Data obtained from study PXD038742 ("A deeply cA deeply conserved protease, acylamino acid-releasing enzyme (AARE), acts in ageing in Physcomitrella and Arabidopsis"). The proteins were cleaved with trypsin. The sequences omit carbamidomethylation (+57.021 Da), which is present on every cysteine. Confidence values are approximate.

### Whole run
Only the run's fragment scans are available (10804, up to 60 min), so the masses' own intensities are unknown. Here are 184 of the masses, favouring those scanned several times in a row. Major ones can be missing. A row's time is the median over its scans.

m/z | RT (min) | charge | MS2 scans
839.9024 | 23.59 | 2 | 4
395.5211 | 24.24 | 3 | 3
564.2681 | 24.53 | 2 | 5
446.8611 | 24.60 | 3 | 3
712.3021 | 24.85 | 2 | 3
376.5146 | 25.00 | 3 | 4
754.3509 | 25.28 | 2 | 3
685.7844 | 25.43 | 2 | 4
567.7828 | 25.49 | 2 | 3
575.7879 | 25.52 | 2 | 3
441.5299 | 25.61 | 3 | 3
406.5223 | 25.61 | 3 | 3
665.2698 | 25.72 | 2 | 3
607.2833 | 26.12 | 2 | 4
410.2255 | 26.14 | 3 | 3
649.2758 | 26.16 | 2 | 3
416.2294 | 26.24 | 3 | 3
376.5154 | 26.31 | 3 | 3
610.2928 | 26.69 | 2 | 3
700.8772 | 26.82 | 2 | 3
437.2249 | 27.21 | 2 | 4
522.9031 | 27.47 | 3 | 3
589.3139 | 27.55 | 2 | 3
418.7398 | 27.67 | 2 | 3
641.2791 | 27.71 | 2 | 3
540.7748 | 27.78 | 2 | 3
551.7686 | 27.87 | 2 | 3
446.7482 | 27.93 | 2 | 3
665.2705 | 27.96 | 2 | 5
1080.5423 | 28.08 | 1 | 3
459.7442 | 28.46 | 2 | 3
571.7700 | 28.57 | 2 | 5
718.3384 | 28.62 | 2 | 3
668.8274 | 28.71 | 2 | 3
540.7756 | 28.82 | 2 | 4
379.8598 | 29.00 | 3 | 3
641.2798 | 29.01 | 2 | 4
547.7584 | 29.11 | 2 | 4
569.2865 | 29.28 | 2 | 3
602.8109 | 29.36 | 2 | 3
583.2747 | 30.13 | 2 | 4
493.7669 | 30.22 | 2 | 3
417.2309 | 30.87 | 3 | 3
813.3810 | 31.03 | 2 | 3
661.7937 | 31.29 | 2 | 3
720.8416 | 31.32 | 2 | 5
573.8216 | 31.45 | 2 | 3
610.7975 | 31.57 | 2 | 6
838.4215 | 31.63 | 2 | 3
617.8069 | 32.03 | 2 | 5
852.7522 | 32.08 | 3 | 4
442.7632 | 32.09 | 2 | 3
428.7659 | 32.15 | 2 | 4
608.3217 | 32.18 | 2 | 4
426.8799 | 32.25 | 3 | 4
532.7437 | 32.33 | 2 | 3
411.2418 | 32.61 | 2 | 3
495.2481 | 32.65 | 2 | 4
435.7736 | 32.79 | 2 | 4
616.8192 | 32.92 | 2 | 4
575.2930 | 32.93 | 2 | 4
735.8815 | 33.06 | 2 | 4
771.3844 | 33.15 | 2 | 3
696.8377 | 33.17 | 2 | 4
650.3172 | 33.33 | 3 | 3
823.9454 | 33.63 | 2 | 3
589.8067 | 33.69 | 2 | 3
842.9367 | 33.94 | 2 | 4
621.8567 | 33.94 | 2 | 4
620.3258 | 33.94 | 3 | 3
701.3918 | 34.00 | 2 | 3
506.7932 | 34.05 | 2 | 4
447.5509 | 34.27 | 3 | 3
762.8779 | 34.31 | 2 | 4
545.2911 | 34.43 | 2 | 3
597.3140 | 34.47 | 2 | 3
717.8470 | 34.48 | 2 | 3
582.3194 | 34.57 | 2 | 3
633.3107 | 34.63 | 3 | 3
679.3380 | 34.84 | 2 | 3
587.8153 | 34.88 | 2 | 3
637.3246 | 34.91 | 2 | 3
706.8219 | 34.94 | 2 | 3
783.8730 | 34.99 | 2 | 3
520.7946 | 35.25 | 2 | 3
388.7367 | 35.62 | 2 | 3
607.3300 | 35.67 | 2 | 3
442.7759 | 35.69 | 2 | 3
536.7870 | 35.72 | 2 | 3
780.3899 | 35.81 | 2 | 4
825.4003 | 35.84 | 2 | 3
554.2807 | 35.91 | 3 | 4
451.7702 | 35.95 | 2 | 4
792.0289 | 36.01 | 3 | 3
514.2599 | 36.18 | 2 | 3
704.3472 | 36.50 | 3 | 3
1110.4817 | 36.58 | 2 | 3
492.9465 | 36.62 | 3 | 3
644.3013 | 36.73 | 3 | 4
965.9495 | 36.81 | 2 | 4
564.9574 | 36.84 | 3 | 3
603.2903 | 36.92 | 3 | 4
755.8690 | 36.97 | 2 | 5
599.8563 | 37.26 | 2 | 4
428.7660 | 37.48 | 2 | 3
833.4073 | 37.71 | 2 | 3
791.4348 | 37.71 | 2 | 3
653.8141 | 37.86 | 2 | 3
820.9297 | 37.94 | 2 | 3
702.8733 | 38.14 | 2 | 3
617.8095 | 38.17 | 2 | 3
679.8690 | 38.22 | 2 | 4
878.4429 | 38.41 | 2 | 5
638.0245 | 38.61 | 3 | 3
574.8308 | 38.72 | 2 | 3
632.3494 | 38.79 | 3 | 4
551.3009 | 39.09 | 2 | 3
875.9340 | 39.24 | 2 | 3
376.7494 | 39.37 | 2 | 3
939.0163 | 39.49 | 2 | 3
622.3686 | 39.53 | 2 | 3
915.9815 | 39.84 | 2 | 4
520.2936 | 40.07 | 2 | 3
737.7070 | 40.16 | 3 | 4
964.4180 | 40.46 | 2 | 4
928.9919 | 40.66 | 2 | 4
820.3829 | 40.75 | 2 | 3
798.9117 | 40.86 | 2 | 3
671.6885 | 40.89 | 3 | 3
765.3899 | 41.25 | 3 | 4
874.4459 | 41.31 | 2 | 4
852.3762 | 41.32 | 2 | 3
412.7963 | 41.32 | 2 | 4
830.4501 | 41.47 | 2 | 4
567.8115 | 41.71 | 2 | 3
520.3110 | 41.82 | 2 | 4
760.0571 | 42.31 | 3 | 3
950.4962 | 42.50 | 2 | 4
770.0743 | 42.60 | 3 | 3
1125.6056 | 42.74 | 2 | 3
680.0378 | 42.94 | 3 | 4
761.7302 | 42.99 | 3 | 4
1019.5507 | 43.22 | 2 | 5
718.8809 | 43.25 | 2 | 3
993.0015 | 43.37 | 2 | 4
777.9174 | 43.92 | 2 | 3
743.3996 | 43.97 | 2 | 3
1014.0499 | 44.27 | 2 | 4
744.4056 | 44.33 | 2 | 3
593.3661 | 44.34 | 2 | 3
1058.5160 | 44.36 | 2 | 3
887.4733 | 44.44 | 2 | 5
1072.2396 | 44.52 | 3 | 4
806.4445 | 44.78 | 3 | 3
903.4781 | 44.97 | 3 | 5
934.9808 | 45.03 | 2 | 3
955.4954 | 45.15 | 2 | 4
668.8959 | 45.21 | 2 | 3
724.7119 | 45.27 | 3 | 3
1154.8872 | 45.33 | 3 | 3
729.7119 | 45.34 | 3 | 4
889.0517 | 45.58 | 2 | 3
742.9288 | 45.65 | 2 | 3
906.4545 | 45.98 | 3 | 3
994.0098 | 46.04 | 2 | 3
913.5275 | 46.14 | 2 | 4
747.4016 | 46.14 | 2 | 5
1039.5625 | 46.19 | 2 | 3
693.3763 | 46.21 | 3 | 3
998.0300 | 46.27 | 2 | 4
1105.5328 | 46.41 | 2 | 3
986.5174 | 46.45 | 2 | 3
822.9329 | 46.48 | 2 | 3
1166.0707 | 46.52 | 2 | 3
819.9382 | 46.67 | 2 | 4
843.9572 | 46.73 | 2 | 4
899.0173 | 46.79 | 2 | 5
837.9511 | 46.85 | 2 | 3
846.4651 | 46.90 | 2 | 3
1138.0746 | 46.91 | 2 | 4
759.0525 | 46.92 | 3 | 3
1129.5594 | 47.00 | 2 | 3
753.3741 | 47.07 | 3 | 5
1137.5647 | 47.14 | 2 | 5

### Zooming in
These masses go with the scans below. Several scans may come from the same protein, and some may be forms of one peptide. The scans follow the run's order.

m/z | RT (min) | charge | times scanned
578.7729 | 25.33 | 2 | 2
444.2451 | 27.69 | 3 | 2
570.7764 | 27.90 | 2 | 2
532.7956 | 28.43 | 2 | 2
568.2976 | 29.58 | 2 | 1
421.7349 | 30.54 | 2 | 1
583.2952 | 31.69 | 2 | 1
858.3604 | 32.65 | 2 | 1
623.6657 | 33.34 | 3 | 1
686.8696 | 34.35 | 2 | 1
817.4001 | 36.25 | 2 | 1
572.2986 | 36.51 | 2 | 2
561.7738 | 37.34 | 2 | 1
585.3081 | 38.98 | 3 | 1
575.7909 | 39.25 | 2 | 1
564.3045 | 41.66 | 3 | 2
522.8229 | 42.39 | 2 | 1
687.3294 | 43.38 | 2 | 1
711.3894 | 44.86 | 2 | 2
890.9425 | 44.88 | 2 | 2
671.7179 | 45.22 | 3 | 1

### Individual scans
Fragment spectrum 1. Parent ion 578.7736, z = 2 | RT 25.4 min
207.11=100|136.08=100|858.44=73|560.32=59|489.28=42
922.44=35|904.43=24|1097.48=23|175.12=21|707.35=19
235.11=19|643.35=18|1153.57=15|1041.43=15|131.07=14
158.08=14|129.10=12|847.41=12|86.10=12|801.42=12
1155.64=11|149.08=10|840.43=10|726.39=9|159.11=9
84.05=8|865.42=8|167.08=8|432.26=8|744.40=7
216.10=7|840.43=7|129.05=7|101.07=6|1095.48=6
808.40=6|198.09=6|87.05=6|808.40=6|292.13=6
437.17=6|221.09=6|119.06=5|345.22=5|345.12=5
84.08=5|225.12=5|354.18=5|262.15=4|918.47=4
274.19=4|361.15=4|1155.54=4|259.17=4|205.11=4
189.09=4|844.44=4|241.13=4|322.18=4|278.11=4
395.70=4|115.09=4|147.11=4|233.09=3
Peptide: AYGGTM[+15.9949]AGSAVR
ID confidence: 99%
Next best: nothing close
Explained peaks: 136.08 (imm(Y)) | 175.12 (y1) | 198.09 (int GGT-H2O) | 207.11 (a2) | 216.10 (int GGT) | 235.11 (b2) | 274.19 (y2) | 278.11 (int YGG) | 292.13 (b3) | 322.18 (y7-CH4SO++) | 345.22 (y3) | 354.18 (y7++) | 395.70 (y8-H2O++) | 432.26 (y4) | 489.28 (y5) | 560.32 (y6) | 643.35 (y7-CH4SO) | 707.35 (y7) | 744.40 (y8-CH4SO) | 801.42 (y9-CH4SO) | 808.40 (y8) | 847.41 (y9-H2O) | 858.44 (y10-CH4SO) | 865.42 (y9) | 904.43 (y10-H2O) | 922.44 (y10)

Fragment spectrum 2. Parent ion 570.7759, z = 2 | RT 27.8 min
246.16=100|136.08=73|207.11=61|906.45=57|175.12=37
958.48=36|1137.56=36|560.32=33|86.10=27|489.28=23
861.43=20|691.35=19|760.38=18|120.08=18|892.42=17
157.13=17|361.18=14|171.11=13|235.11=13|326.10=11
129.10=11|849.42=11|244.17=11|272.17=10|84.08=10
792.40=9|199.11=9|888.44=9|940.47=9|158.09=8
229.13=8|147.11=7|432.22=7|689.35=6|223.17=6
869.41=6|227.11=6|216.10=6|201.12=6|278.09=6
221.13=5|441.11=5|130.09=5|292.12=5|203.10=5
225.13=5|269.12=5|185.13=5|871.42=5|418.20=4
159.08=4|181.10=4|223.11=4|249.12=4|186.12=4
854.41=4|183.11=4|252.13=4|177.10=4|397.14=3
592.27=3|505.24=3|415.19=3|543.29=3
Compared with scan 1, this peptide measures about 16.00 Da lighter. The peaks in common include scan 1's b2, y1, y5 and y6. Moved by the same mass: scan 1's y7 to 691.35, y8 to 792.40, y9 to 849.42, y10 to 906.45.
Peptide: AYGGTMAGSAVR
ID confidence: 99%
Next best: nothing close
Explained peaks: 136.08 (imm(Y)) | 158.09 (y1-NH3) | 175.12 (y1) | 207.11 (a2) | 216.10 (int GGT) | 235.11 (b2) | 489.28 (y5) | 543.29 (y6-NH3) | 560.32 (y6) | 691.35 (y7) | 792.40 (y8) | 849.42 (y9) | 888.44 (y10-H2O) | 906.45 (y10)

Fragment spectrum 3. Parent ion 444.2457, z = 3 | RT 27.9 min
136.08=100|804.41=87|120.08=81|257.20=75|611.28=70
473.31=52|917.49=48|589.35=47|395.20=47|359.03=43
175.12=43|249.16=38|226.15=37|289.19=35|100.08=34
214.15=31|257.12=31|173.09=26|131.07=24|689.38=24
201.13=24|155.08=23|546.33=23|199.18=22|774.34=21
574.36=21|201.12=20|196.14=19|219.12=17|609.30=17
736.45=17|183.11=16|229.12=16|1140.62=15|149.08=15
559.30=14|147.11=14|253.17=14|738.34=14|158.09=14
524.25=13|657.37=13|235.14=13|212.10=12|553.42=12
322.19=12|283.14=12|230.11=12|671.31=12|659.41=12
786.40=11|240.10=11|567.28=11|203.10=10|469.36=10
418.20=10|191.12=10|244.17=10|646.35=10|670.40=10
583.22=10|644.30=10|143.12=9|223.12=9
Peptide: ATQIIDDTPKTK
ID confidence: 99%
Next best: nothing close
Explained peaks: 147.11 (y1) | 155.08 (b2-H2O) | 173.09 (b2) | 283.14 (b3-H2O) | 473.31 (y4) | 574.36 (y5) | 689.38 (y6) | 786.40 (y7-H2O) | 804.41 (y7) | 917.49 (y8) | 1140.62 (y10-H2O)

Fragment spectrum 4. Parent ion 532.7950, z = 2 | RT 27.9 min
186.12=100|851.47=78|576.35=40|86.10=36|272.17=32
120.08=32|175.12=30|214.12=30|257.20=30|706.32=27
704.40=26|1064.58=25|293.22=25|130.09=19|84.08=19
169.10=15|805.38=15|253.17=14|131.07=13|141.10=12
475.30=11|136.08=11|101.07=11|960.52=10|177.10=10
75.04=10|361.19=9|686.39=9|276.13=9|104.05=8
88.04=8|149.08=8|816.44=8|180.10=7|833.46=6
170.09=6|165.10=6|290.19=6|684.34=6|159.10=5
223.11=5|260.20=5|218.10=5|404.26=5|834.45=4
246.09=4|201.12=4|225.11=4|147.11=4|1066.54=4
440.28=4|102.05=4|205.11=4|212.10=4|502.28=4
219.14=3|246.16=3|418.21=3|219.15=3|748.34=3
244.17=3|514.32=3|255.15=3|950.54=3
Peptide: NVFQTATKR
ID confidence: 99%
Next best: nothing close
Explained peaks: 84.08 (imm(K-NH3)) | 101.07 (imm(Q)) | 120.08 (imm(F)) | 175.12 (y1) | 186.12 (a2) | 214.12 (b2) | 276.13 (int FQ) | 361.19 (b3) | 404.26 (y3) | 475.30 (y4) | 576.35 (y5) | 686.39 (y6-H2O) | 704.40 (y6) | 833.46 (y7-H2O) | 834.45 (y7-NH3) | 851.47 (y7) | 950.54 (y8) | 1064.58 (precursor)

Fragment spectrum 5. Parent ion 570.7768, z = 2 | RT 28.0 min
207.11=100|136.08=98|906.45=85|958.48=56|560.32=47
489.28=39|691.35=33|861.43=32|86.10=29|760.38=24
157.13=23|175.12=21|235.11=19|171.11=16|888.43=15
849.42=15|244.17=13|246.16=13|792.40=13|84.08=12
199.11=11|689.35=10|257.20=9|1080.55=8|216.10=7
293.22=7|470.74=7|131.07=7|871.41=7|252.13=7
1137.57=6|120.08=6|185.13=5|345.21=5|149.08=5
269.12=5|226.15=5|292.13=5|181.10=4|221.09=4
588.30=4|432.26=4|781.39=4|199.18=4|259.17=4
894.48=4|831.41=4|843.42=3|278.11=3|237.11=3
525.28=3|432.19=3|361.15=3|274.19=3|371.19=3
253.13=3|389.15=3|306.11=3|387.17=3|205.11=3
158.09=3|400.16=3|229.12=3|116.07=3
Same precursor as scan 2 and at about the same time. Shared peaks include scan 2's b2, y1, y5, y6, y7, y8, y9 and y10.
Peptide: AYGGTMAGSAVR
ID confidence: 99%
Next best: nothing close
Explained peaks: 136.08 (imm(Y)) | 158.09 (y1-NH3) | 171.11 (int AV) | 175.12 (y1) | 207.11 (a2) | 216.10 (int GGT) | 221.09 (int YG) | 235.11 (b2) | 274.19 (y2) | 278.11 (int YGG) | 292.13 (b3) | 361.15 (int GTMA) | 432.19 (b5-H2O) | 432.26 (y4) | 489.28 (y5) | 560.32 (y6) | 691.35 (y7) | 792.40 (y8) | 831.41 (y9-H2O) | 849.42 (y9) | 888.43 (y10-H2O) | 906.45 (y10)

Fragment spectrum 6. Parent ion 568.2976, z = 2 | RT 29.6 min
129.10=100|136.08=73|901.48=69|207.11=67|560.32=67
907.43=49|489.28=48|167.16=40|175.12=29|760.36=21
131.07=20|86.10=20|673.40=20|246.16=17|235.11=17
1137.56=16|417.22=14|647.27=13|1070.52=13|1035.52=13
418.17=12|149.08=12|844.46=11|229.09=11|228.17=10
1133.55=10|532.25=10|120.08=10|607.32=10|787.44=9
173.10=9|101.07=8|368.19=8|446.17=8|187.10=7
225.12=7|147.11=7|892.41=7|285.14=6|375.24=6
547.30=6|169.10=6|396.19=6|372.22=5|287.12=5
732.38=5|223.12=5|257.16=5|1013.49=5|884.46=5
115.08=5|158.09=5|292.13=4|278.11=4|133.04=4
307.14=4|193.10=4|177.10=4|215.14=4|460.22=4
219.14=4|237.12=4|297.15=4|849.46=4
Peptide: AYGGNLAGSAVR
ID confidence: 99%
Next best: nothing close
Explained peaks: 86.10 (imm(L/I)) | 136.08 (imm(Y)) | 158.09 (y1-NH3) | 175.12 (y1) | 207.11 (a2) | 229.09 (int GGN) | 235.11 (b2) | 278.11 (int YGG) | 292.13 (b3) | 446.17 (b5-NH3) | 489.28 (y5) | 560.32 (y6) | 673.40 (y7) | 787.44 (y8) | 844.46 (y9) | 884.46 (y10-NH3) | 901.48 (y10)

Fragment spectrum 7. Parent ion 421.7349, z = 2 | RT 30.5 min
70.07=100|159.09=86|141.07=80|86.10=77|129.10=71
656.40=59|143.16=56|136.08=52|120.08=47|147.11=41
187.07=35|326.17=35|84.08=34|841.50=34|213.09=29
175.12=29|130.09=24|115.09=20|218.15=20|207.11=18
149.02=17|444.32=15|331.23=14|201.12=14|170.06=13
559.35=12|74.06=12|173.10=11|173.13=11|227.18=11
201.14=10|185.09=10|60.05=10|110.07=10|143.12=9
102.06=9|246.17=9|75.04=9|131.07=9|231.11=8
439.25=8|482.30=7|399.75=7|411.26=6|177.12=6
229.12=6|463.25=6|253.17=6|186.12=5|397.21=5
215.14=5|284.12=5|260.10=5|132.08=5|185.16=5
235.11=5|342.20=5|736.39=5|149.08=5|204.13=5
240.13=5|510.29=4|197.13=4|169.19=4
Peptide: ADPDLLAK
ID confidence: 99%
Next best: nothing close
Explained peaks: 70.07 (imm(P)) | 84.08 (imm(K-NH3)) | 86.10 (imm(L/I)) | 129.10 (y1-H2O) | 130.09 (y1-NH3) | 147.11 (y1) | 187.07 (b2) | 201.12 (y2-NH3) | 218.15 (y2) | 284.12 (b3) | 326.17 (int PDL) | 331.23 (y3) | 342.20 (int DLL) | 439.25 (int PDLL) | 444.32 (y4) | 510.29 (int PDLLA) | 559.35 (y5) | 656.40 (y6)

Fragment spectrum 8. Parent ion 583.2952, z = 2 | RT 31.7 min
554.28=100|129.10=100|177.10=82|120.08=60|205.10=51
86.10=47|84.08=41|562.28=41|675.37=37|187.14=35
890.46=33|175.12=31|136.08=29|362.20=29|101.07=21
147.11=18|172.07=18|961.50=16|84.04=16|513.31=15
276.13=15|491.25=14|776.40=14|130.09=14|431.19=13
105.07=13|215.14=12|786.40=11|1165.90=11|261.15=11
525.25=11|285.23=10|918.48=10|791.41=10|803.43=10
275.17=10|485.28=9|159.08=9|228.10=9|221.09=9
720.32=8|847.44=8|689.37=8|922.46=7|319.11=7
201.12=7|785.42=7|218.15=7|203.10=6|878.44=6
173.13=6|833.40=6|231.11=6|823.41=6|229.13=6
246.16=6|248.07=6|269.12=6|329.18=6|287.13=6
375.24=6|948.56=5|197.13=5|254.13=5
Peptide: GFASQLAESGAK
ID confidence: 99%
Next best: nothing close
Explained peaks: 84.04 (imm(E-H2O)) | 84.08 (imm(K-NH3)) | 86.10 (imm(L/I)) | 101.07 (imm(Q)) | 120.08 (imm(F)) | 129.10 (y1-H2O) | 130.09 (y1-NH3) | 147.11 (y1) | 159.08 (int AS) | 177.10 (a2) | 201.12 (y2-NH3) | 205.10 (b2) | 218.15 (y2) | 269.12 (int ASQ-H2O) | 275.17 (y3) | 276.13 (b3) | 287.13 (int ASQ) | 329.18 (y7-H2O++) | 362.20 (y4) | 491.25 (y5) | 562.28 (y6) | 675.37 (y7) | 785.42 (y8-H2O) | 786.40 (y8-NH3) | 803.43 (y8) | 890.46 (y9) | 961.50 (y10)

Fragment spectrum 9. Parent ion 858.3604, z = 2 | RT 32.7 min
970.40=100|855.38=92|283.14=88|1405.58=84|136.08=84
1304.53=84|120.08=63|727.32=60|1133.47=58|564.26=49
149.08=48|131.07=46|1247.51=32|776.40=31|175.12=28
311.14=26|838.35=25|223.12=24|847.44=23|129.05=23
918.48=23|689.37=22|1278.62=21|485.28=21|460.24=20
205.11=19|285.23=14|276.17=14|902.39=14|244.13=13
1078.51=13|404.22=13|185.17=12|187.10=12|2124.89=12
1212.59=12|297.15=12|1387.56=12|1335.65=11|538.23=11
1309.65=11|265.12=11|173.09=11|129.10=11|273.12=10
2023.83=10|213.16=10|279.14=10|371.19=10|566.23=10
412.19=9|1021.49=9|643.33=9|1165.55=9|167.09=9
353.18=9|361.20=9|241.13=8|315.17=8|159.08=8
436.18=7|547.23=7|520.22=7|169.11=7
Peptide: FYTGNYDQYCQTR
ID confidence: 99%
Next best: nothing close
Explained peaks: 120.08 (imm(F)) | 136.08 (imm(Y)) | 159.08 (int TG) | 175.12 (y1) | 265.12 (int YT) | 273.12 (int TGN) | 276.17 (y2) | 283.14 (a2) | 311.14 (b2) | 404.22 (y3) | 412.19 (b3) | 436.18 (int YTGN) | 547.23 (y4-NH3) | 564.26 (y4) | 566.23 (b5-NH3) | 727.32 (y5) | 838.35 (y6-NH3) | 855.38 (y6) | 970.40 (y7) | 1133.47 (y8) | 1247.51 (y9) | 1304.53 (y10) | 1387.56 (y11-H2O) | 1405.58 (y11)

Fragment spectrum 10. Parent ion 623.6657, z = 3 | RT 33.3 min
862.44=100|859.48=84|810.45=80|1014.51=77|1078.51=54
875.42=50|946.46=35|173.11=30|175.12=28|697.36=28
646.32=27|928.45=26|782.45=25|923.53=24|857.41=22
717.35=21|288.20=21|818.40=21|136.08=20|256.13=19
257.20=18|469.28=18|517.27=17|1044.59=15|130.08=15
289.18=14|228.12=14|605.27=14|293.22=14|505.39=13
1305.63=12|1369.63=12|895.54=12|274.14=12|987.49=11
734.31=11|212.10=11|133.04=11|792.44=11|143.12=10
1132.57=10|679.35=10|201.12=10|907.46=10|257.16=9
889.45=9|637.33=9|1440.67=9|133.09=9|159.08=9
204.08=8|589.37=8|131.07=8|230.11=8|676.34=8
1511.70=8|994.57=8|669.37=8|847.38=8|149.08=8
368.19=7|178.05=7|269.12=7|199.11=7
Peptide: ENTRPVIIAGTAENVER
ID confidence: 99%
Next best: nothing close
Explained peaks: 175.12 (y1) | 212.10 (int AGT-H2O) | 230.11 (int AGT) | 517.27 (y4) | 646.32 (y5) | 669.37 (a6) | 679.35 (b6-H2O) | 697.36 (b6) | 717.35 (y6) | 782.45 (a7) | 792.44 (b7-H2O) | 810.45 (b7) | 818.40 (y7) | 857.41 (y8-H2O) | 875.42 (y8) | 895.54 (a8) | 923.53 (b8) | 928.45 (y9-H2O) | 946.46 (y9) | 994.57 (b9)

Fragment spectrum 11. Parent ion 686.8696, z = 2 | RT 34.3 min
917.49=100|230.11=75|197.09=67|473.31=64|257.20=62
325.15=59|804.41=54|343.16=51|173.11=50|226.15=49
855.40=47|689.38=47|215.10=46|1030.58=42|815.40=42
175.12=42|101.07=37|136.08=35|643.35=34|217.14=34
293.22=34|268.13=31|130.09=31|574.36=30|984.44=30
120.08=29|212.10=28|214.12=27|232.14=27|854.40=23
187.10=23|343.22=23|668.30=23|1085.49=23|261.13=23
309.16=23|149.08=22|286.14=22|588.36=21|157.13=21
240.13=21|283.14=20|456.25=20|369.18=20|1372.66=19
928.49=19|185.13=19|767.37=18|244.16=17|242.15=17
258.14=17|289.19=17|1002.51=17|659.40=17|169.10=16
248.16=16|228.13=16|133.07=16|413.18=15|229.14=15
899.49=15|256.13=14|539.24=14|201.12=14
Against scan 3, this peptide measures about 42.01 Da heavier. The peaks in common include scan 3's y4, y5, y6, y7 and y8. Moved by the same mass: scan 3's b2 to 215.10.
Peptide: [+42.0106]-ATQIIDDTPKTK
ID confidence: 99%
Next best: nothing close
Explained peaks: 101.07 (imm(Q)) | 130.09 (y1-NH3) | 197.09 (b2-H2O) | 215.10 (b2) | 248.16 (y2) | 325.15 (b3-H2O) | 343.16 (b3) | 456.25 (b4) | 473.31 (y4) | 574.36 (y5) | 689.38 (y6) | 804.41 (y7) | 899.49 (y8-H2O) | 917.49 (y8) | 1030.58 (y9)

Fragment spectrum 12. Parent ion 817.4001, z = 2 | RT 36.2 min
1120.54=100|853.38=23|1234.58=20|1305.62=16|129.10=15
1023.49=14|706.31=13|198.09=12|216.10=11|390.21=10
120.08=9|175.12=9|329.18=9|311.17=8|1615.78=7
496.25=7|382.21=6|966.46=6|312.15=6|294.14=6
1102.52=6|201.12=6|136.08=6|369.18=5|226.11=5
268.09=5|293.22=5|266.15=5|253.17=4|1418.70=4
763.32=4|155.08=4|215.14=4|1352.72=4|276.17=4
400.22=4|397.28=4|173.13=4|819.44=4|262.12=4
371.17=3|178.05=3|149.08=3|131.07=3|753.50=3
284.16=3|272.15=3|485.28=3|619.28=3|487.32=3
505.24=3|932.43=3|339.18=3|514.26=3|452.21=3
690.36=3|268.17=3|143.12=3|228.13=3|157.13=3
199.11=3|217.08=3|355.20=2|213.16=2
Peptide: QSLANPGLFSNDNTR
ID confidence: 99%
Next best: nothing close
Explained peaks: 120.08 (imm(F)) | 155.08 (int PG) | 173.13 (int SL-CO) | 175.12 (y1) | 198.09 (b2-H2O) | 201.12 (int SL) | 216.10 (b2) | 268.17 (int PGL) | 276.17 (y2) | 311.17 (b3-H2O) | 312.15 (b3-NH3) | 329.18 (b3) | 382.21 (b4-H2O) | 390.21 (y3) | 400.22 (b4) | 496.25 (b5-H2O) | 505.24 (y4) | 514.26 (b5) | 619.28 (y5) | 706.31 (y6) | 853.38 (y7) | 966.46 (y8) | 1023.49 (y9) | 1120.54 (y10) | 1234.58 (y11) | 1305.62 (y12) | 1418.70 (y13)

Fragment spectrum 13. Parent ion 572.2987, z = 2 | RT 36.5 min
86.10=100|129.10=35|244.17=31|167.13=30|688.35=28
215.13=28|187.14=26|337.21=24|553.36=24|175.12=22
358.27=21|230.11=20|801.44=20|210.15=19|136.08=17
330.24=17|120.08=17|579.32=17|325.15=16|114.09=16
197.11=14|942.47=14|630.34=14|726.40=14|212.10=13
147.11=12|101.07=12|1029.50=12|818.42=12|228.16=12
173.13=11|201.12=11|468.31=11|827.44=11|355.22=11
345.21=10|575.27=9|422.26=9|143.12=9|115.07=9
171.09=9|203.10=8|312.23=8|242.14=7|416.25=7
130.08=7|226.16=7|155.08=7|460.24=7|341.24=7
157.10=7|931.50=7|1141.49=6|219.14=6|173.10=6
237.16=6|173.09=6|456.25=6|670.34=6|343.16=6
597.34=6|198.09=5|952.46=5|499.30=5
Relative to scan 11, the neutral mass is about 229.14 Da lighter. Recurring here: scan 11's b3 and b4. Shifted by that mass: scan 11's y4 to 244.17 (y2 here), y5 to 345.21 (y3 here), y6 to 460.24 (y4 here), y7 to 575.27 (y5 here), y8 to 688.35 (y6 here).
Peptide: [+42.0106]-ATQIIDDTPK
ID confidence: 99%
Next best: nothing close
Explained peaks: 86.10 (imm(L/I)) | 101.07 (imm(Q)) | 129.10 (y1-H2O) | 130.08 (y1-NH3) | 147.11 (y1) | 226.16 (y2-H2O) | 244.17 (y2) | 325.15 (b3-H2O) | 343.16 (b3) | 345.21 (y3) | 456.25 (b4) | 460.24 (y4) | 575.27 (y5) | 670.34 (y6-H2O) | 688.35 (y6) | 801.44 (y7)

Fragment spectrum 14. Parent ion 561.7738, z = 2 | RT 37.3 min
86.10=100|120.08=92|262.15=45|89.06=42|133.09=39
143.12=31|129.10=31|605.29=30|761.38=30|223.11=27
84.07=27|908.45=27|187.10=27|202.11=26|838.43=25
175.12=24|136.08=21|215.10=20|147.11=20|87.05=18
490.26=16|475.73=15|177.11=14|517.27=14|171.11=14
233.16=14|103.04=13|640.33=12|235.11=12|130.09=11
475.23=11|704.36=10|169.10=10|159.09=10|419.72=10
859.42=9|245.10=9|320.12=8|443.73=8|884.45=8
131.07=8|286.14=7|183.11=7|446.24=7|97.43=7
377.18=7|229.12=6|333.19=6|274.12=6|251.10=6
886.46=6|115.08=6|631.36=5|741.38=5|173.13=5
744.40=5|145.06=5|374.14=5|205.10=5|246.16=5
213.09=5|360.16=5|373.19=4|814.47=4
Peptide: VDFGVDLDSR
ID confidence: 99%
Next best: nothing close
Explained peaks: 86.10 (imm(L/I)) | 120.08 (imm(F)) | 175.12 (y1) | 215.10 (b2) | 262.15 (y2) | 320.12 (int DFG) | 377.18 (y3) | 490.26 (y4) | 605.29 (y5) | 704.36 (y6) | 761.38 (y7) | 908.45 (y8)

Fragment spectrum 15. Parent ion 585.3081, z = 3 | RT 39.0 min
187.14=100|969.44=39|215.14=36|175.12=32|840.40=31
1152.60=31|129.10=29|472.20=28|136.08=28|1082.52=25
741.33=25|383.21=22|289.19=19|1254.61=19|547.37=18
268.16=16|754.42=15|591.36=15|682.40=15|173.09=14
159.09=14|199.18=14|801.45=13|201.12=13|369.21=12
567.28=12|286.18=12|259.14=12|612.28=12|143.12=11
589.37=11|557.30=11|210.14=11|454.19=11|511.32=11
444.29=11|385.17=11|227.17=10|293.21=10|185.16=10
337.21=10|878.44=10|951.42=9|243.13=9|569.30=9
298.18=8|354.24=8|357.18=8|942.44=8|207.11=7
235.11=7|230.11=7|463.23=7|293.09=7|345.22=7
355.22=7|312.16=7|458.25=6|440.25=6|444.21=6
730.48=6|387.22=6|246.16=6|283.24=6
Peptide: TLATLTALEVENDHAR
ID confidence: 99%
Next best: nothing close
Explained peaks: 175.12 (y1) | 187.14 (a2) | 215.14 (b2) | 243.13 (int LE) | 246.16 (y2) | 268.16 (b3-H2O) | 286.18 (b3) | 369.21 (b4-H2O) | 383.21 (y3) | 387.22 (b4) | 472.20 (int EVEN) | 612.28 (y5) | 741.33 (y6) | 840.40 (y7) | 951.42 (y8-H2O) | 969.44 (y8) | 1082.52 (y9) | 1254.61 (y11)
Apparently also in the isolation window: TAINAKPDSVYFVVAR, 3+, precursor 584.32. Ions: 173.09 (b2) | 345.22 (y3) | 444.29 (y4) | 591.36 (y5) | 754.42 (y6)

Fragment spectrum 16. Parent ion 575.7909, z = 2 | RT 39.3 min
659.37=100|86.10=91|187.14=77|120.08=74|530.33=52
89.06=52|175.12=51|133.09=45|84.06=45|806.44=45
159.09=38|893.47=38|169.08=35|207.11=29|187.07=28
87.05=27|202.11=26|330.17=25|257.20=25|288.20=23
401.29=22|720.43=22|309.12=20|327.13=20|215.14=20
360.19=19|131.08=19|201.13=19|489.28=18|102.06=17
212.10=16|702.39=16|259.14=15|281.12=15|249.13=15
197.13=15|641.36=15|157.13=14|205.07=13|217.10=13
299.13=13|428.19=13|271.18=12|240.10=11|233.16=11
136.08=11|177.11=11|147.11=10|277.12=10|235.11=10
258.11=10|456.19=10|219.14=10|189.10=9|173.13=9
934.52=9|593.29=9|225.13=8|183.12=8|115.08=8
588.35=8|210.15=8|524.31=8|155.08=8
Peptide: EGASFEEILR
ID confidence: 99%
Next best: nothing close
Explained peaks: 86.10 (imm(L/I)) | 102.06 (a1) | 120.08 (imm(F)) | 175.12 (y1) | 187.07 (b2) | 207.11 (int SF-CO) | 235.11 (int SF) | 240.10 (b3-H2O) | 258.11 (b3) | 271.18 (y2-NH3) | 277.12 (int FE) | 288.20 (y2) | 327.13 (b4-H2O) | 401.29 (y3) | 530.33 (y4) | 641.36 (y5-H2O) | 659.37 (y5) | 806.44 (y6) | 893.47 (y7)
Apparently also in the isolation window: TLDVPVYITK, 2+, precursor 574.83. Ions: 147.11 (y1) | 215.14 (b2) | 330.17 (b3) | 524.31 (y4) | 720.43 (y6) | 934.52 (y8)

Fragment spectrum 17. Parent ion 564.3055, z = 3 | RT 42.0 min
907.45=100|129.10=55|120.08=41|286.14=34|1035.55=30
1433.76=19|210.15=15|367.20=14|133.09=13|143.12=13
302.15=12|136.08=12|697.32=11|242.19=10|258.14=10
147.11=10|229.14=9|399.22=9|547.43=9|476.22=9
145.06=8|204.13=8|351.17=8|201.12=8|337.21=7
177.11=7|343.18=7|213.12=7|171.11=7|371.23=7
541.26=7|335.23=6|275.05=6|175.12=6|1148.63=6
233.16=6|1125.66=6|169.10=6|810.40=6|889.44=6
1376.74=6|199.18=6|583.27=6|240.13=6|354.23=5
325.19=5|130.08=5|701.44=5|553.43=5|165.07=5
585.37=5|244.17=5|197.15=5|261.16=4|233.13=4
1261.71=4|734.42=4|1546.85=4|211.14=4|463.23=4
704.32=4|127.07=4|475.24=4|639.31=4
Peptide: SGLGDILKPLNSEYGK
ID confidence: 99%
Next best: nothing close
Explained peaks: 129.10 (y1-H2O) | 130.08 (y1-NH3) | 136.08 (imm(Y)) | 145.06 (b2) | 147.11 (y1) | 204.13 (y2) | 240.13 (b3-H2O) | 258.14 (b3) | 286.14 (int LGD) | 325.19 (int PLN) | 367.20 (y3) | 399.22 (int LGDI) | 541.26 (int PLNSE) | 583.27 (y5) | 697.32 (y6) | 704.32 (int PLNSEY) | 810.40 (y7) | 889.44 (y8-H2O) | 907.45 (y8) | 1035.55 (y9) | 1148.63 (y10) | 1261.71 (y11) | 1376.74 (y12) | 1433.76 (y13) | 1546.85 (y14)

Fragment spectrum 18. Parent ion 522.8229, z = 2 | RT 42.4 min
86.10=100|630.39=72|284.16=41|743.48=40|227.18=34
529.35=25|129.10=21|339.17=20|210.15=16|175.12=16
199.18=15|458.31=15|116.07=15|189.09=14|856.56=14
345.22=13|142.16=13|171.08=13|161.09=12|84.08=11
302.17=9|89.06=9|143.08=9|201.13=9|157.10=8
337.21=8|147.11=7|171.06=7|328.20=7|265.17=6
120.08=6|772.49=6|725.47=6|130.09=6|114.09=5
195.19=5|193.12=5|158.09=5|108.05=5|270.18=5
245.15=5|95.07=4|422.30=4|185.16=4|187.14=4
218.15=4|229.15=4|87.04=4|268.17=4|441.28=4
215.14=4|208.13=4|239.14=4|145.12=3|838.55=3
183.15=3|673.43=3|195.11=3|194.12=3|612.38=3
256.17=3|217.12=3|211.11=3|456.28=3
Peptide: STLLTAIGLR
ID confidence: 99%
Next best: nothing close
Explained peaks: 86.10 (imm(L/I)) | 158.09 (y1-NH3) | 161.09 (a2) | 171.08 (b2-H2O) | 175.12 (y1) | 187.14 (int TL-CO) | 189.09 (b2) | 215.14 (int TL) | 284.16 (b3-H2O) | 302.17 (b3) | 345.22 (y3) | 441.28 (y4-NH3) | 458.31 (y4) | 529.35 (y5) | 612.38 (y6-H2O) | 630.39 (y6) | 725.47 (y7-H2O) | 743.48 (y7) | 838.55 (y8-H2O) | 856.56 (y8)

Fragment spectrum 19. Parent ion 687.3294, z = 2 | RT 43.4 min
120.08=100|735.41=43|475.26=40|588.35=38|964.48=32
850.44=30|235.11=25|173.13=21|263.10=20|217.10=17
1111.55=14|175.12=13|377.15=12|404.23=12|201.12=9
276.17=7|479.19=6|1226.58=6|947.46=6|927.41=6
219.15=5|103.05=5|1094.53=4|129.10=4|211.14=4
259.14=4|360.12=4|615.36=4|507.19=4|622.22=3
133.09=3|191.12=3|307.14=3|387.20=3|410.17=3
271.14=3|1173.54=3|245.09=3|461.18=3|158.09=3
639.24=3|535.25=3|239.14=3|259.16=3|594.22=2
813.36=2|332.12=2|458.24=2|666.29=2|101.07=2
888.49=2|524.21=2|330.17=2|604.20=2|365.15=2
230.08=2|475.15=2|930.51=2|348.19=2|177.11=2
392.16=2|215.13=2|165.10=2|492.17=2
Peptide: FDFNDFLAQTR
ID confidence: 99%
Next best: nothing close
Explained peaks: 101.07 (imm(Q)) | 120.08 (imm(F)) | 158.09 (y1-NH3) | 175.12 (y1) | 230.08 (int ND) | 235.11 (a2) | 245.09 (b2-H2O) | 259.14 (y2-NH3) | 263.10 (b2) | 276.17 (y2) | 377.15 (int DFN) | 387.20 (y3-NH3) | 392.16 (b3-H2O) | 404.23 (y3) | 410.17 (b3) | 458.24 (y4-NH3) | 475.26 (y4) | 492.17 (int DFND) | 507.19 (b4-NH3) | 524.21 (b4) | 588.35 (y5) | 622.22 (b5-NH3) | 639.24 (b5) | 735.41 (y6) | 850.44 (y7) | 947.46 (y8-NH3) | 964.48 (y8) | 1094.53 (y9-NH3) | 1111.55 (y9) | 1226.58 (y10)

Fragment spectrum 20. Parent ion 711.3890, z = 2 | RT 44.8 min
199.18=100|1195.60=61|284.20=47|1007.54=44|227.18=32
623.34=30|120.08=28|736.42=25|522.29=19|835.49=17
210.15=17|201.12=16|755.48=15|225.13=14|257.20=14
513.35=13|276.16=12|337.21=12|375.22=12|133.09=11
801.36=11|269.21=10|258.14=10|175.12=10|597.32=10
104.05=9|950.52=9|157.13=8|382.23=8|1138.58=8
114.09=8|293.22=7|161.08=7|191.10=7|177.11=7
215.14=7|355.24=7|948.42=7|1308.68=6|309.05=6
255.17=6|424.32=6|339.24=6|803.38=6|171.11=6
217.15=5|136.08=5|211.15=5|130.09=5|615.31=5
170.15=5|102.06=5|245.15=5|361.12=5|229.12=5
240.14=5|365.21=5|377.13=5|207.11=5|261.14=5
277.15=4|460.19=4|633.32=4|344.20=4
Peptide: ILGMGDVLTFVEK
ID confidence: 99%
Next best: nothing close
Explained peaks: 102.06 (imm(E)) | 104.05 (imm(M)) | 120.08 (imm(F)) | 130.09 (y1-NH3) | 171.11 (int LG) | 199.18 (a2) | 201.12 (int VE-CO) | 215.14 (int LT) | 227.18 (b2) | 229.12 (int VE) | 258.14 (y2-H2O) | 276.16 (y2) | 284.20 (b3) | 361.12 (int GMGD) | 375.22 (y3) | 522.29 (y4) | 623.34 (y5) | 736.42 (y6) | 835.49 (y7) | 950.52 (y8) | 1007.54 (y9) | 1138.58 (y10) | 1195.60 (y11) | 1308.68 (y12)

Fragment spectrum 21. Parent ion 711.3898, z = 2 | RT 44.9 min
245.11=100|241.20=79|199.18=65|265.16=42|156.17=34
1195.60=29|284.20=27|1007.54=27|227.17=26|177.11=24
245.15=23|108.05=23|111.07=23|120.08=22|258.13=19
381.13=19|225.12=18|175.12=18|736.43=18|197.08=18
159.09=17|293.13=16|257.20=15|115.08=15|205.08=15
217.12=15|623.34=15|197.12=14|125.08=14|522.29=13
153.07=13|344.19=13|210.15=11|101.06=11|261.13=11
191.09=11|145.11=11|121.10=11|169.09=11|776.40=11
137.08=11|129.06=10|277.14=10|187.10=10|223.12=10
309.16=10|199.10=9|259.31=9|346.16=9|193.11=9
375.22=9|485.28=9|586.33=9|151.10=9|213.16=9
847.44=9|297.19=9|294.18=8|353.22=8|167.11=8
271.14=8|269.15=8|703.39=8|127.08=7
Same precursor as scan 20 and at about the same time. The peaks in common include that scan's b2, b3, y3, y4, y5, y6, y9 and y11.
Peptide: ILGMGDVLTFVEK
ID confidence: 99%
Next best: nothing close
Explained peaks: 120.08 (imm(F)) | 199.18 (a2) | 227.17 (b2) | 284.20 (b3) | 375.22 (y3) | 522.29 (y4) | 623.34 (y5) | 736.43 (y6) | 1007.54 (y9) | 1195.60 (y11)

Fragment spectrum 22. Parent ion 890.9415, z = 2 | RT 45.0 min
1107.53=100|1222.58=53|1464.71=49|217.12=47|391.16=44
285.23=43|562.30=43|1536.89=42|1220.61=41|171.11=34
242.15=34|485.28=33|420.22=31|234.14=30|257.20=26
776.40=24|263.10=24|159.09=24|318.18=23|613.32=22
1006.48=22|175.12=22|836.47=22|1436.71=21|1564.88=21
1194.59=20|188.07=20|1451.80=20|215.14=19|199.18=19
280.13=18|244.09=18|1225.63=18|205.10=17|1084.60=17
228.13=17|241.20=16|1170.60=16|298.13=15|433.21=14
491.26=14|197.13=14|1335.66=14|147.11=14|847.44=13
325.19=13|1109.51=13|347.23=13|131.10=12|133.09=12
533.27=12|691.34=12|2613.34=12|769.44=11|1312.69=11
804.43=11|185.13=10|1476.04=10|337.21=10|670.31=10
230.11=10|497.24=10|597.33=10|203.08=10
Peptide: AVFDQLTDSLEAAWSK
ID confidence: 99%
Next best: nothing close
Explained peaks: 147.11 (y1) | 159.09 (imm(W)) | 171.11 (b2) | 217.12 (y2-NH3) | 234.14 (y2) | 318.18 (b3) | 391.16 (int FDQ) | 420.22 (y3) | 433.21 (b4) | 491.26 (y4) | 562.30 (y5) | 691.34 (y6) | 804.43 (y7) | 1006.48 (y9) | 1107.53 (y10) | 1220.61 (y11)

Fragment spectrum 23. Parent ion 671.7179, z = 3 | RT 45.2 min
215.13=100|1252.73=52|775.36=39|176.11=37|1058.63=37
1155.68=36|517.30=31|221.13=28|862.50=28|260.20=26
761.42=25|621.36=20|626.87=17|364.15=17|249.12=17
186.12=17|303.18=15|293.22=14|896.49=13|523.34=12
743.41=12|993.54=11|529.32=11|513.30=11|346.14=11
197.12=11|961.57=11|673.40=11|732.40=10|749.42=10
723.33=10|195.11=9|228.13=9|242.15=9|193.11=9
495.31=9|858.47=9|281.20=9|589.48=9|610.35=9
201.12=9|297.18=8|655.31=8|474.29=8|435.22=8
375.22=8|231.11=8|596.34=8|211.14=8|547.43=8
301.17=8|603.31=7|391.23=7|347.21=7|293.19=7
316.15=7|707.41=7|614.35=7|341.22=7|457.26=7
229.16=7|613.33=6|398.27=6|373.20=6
Peptide: FTDVGKLPPPVLQFVDLK
ID confidence: 99%
Next best: nothing close
Explained peaks: 186.12 (int GK) | 195.11 (int PP) | 221.13 (a2) | 231.11 (b2-H2O) | 242.15 (int LQ) | 249.12 (b2) | 260.20 (y2) | 316.15 (int TDV) | 341.22 (int VLQ) | 346.14 (b3-H2O) | 364.15 (b3) | 375.22 (y3) | 391.23 (int PPPV) | 398.27 (int VGKL) | 474.29 (y4) | 621.36 (y5) | 626.87 (y11++) | 732.40 (y6-NH3) | 743.41 (b7-H2O) | 749.42 (y6) | 761.42 (b7) | 858.47 (b8) | 862.50 (y7) | 961.57 (y8) | 1058.63 (y9) | 1155.68 (y10) | 1252.73 (y11)

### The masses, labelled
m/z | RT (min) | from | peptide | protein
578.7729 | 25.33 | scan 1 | AYGGTM[+15.9949]AGSAVR | a variant or close relative of 60S ribosomal protein L34 (A9S0K9)
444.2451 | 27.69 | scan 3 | ATQIIDDTPKTK | psbH
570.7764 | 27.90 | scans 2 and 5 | AYGGTMAGSAVR | a variant or close relative of 60S ribosomal protein L34 (A9S0K9)
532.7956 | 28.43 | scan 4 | NVFQTATKR | 60S ribosomal protein L34 (A9S0K9)
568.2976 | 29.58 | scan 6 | AYGGNLAGSAVR | 60S ribosomal protein L34 (A9S0K9)
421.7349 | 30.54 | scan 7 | ADPDLLAK | signal-recognition-particle GTPase (A9RGM4)
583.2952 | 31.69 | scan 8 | GFASQLAESGAK | signal-recognition-particle GTPase (A9RGM4)
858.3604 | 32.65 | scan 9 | FYTGNYDQYCQTR | ABC transporter domain-containing protein (A9T8D4)
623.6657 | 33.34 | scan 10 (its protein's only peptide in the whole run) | ENTRPVIIAGTAENVER | Protein LOW PSII ACCUMULATION 1, chloroplastic (A9SDQ5) (rests on one peptide)
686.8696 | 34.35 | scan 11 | [+42.0106]-ATQIIDDTPKTK | psbH
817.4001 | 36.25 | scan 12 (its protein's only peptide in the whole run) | QSLANPGLFSNDNTR | Protease Do-like PDZ domain-containing protein (A0A7I4DFC6) (rests on one peptide)
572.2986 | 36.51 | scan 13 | [+42.0106]-ATQIIDDTPK | psbH
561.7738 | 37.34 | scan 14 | VDFGVDLDSR | ABC transporter domain-containing protein (A9T8D4)
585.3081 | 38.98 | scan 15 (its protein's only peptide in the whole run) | TLATLTALEVENDHAR | RRM domain-containing protein (A0A2K1KMD9) (rests on one peptide)
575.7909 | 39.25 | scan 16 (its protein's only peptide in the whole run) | EGASFEEILR | Uncharacterized protein (A0A2K1JZX0) (rests on one peptide)
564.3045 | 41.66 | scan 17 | SGLGDILKPLNSEYGK | psbH
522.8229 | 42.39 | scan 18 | STLLTAIGLR | ABC transporter domain-containing protein (A9T8D4)
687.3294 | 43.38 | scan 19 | FDFNDFLAQTR | signal-recognition-particle GTPase (A9RGM4)
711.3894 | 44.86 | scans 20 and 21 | ILGMGDVLTFVEK | signal-recognition-particle GTPase (A9RGM4)
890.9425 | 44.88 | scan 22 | AVFDQLTDSLEAAWSK | signal-recognition-particle GTPase (A9RGM4)
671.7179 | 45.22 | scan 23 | FTDVGKLPPPVLQFVDLK | ABC transporter domain-containing protein (A9T8D4)

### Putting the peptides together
- Scans 1, 2, 4, 5 and 6: 3 peptides of 60S ribosomal protein L34 (LOC112288306, A9S0K9, Physcomitrium patens) or of its close relatives.
- Scans 3, 11, 13 and 17: 3 peptides of Photosystem II reaction center protein H (psbH, Q6YXN1, Physcomitrium patens). These scans cover residues 2-13 and 17-32 of its 74 residues.
- Scans 7, 8, 19, 20, 21 and 22: 5 peptides of signal-recognition-particle GTPase (LOC112286118, A9RGM4, Physcomitrium patens). These scans cover residues 125-140, 418-430, 452-462, 511-518 and 591-602 of its 617 residues.
- Scans 9, 14, 18 and 23: 4 peptides of ABC transporter domain-containing protein (LOC112277500, A9T8D4, Physcomitrium patens). These scans cover residues 112-121, 293-305, 373-390 and 403-412 of its 597 residues.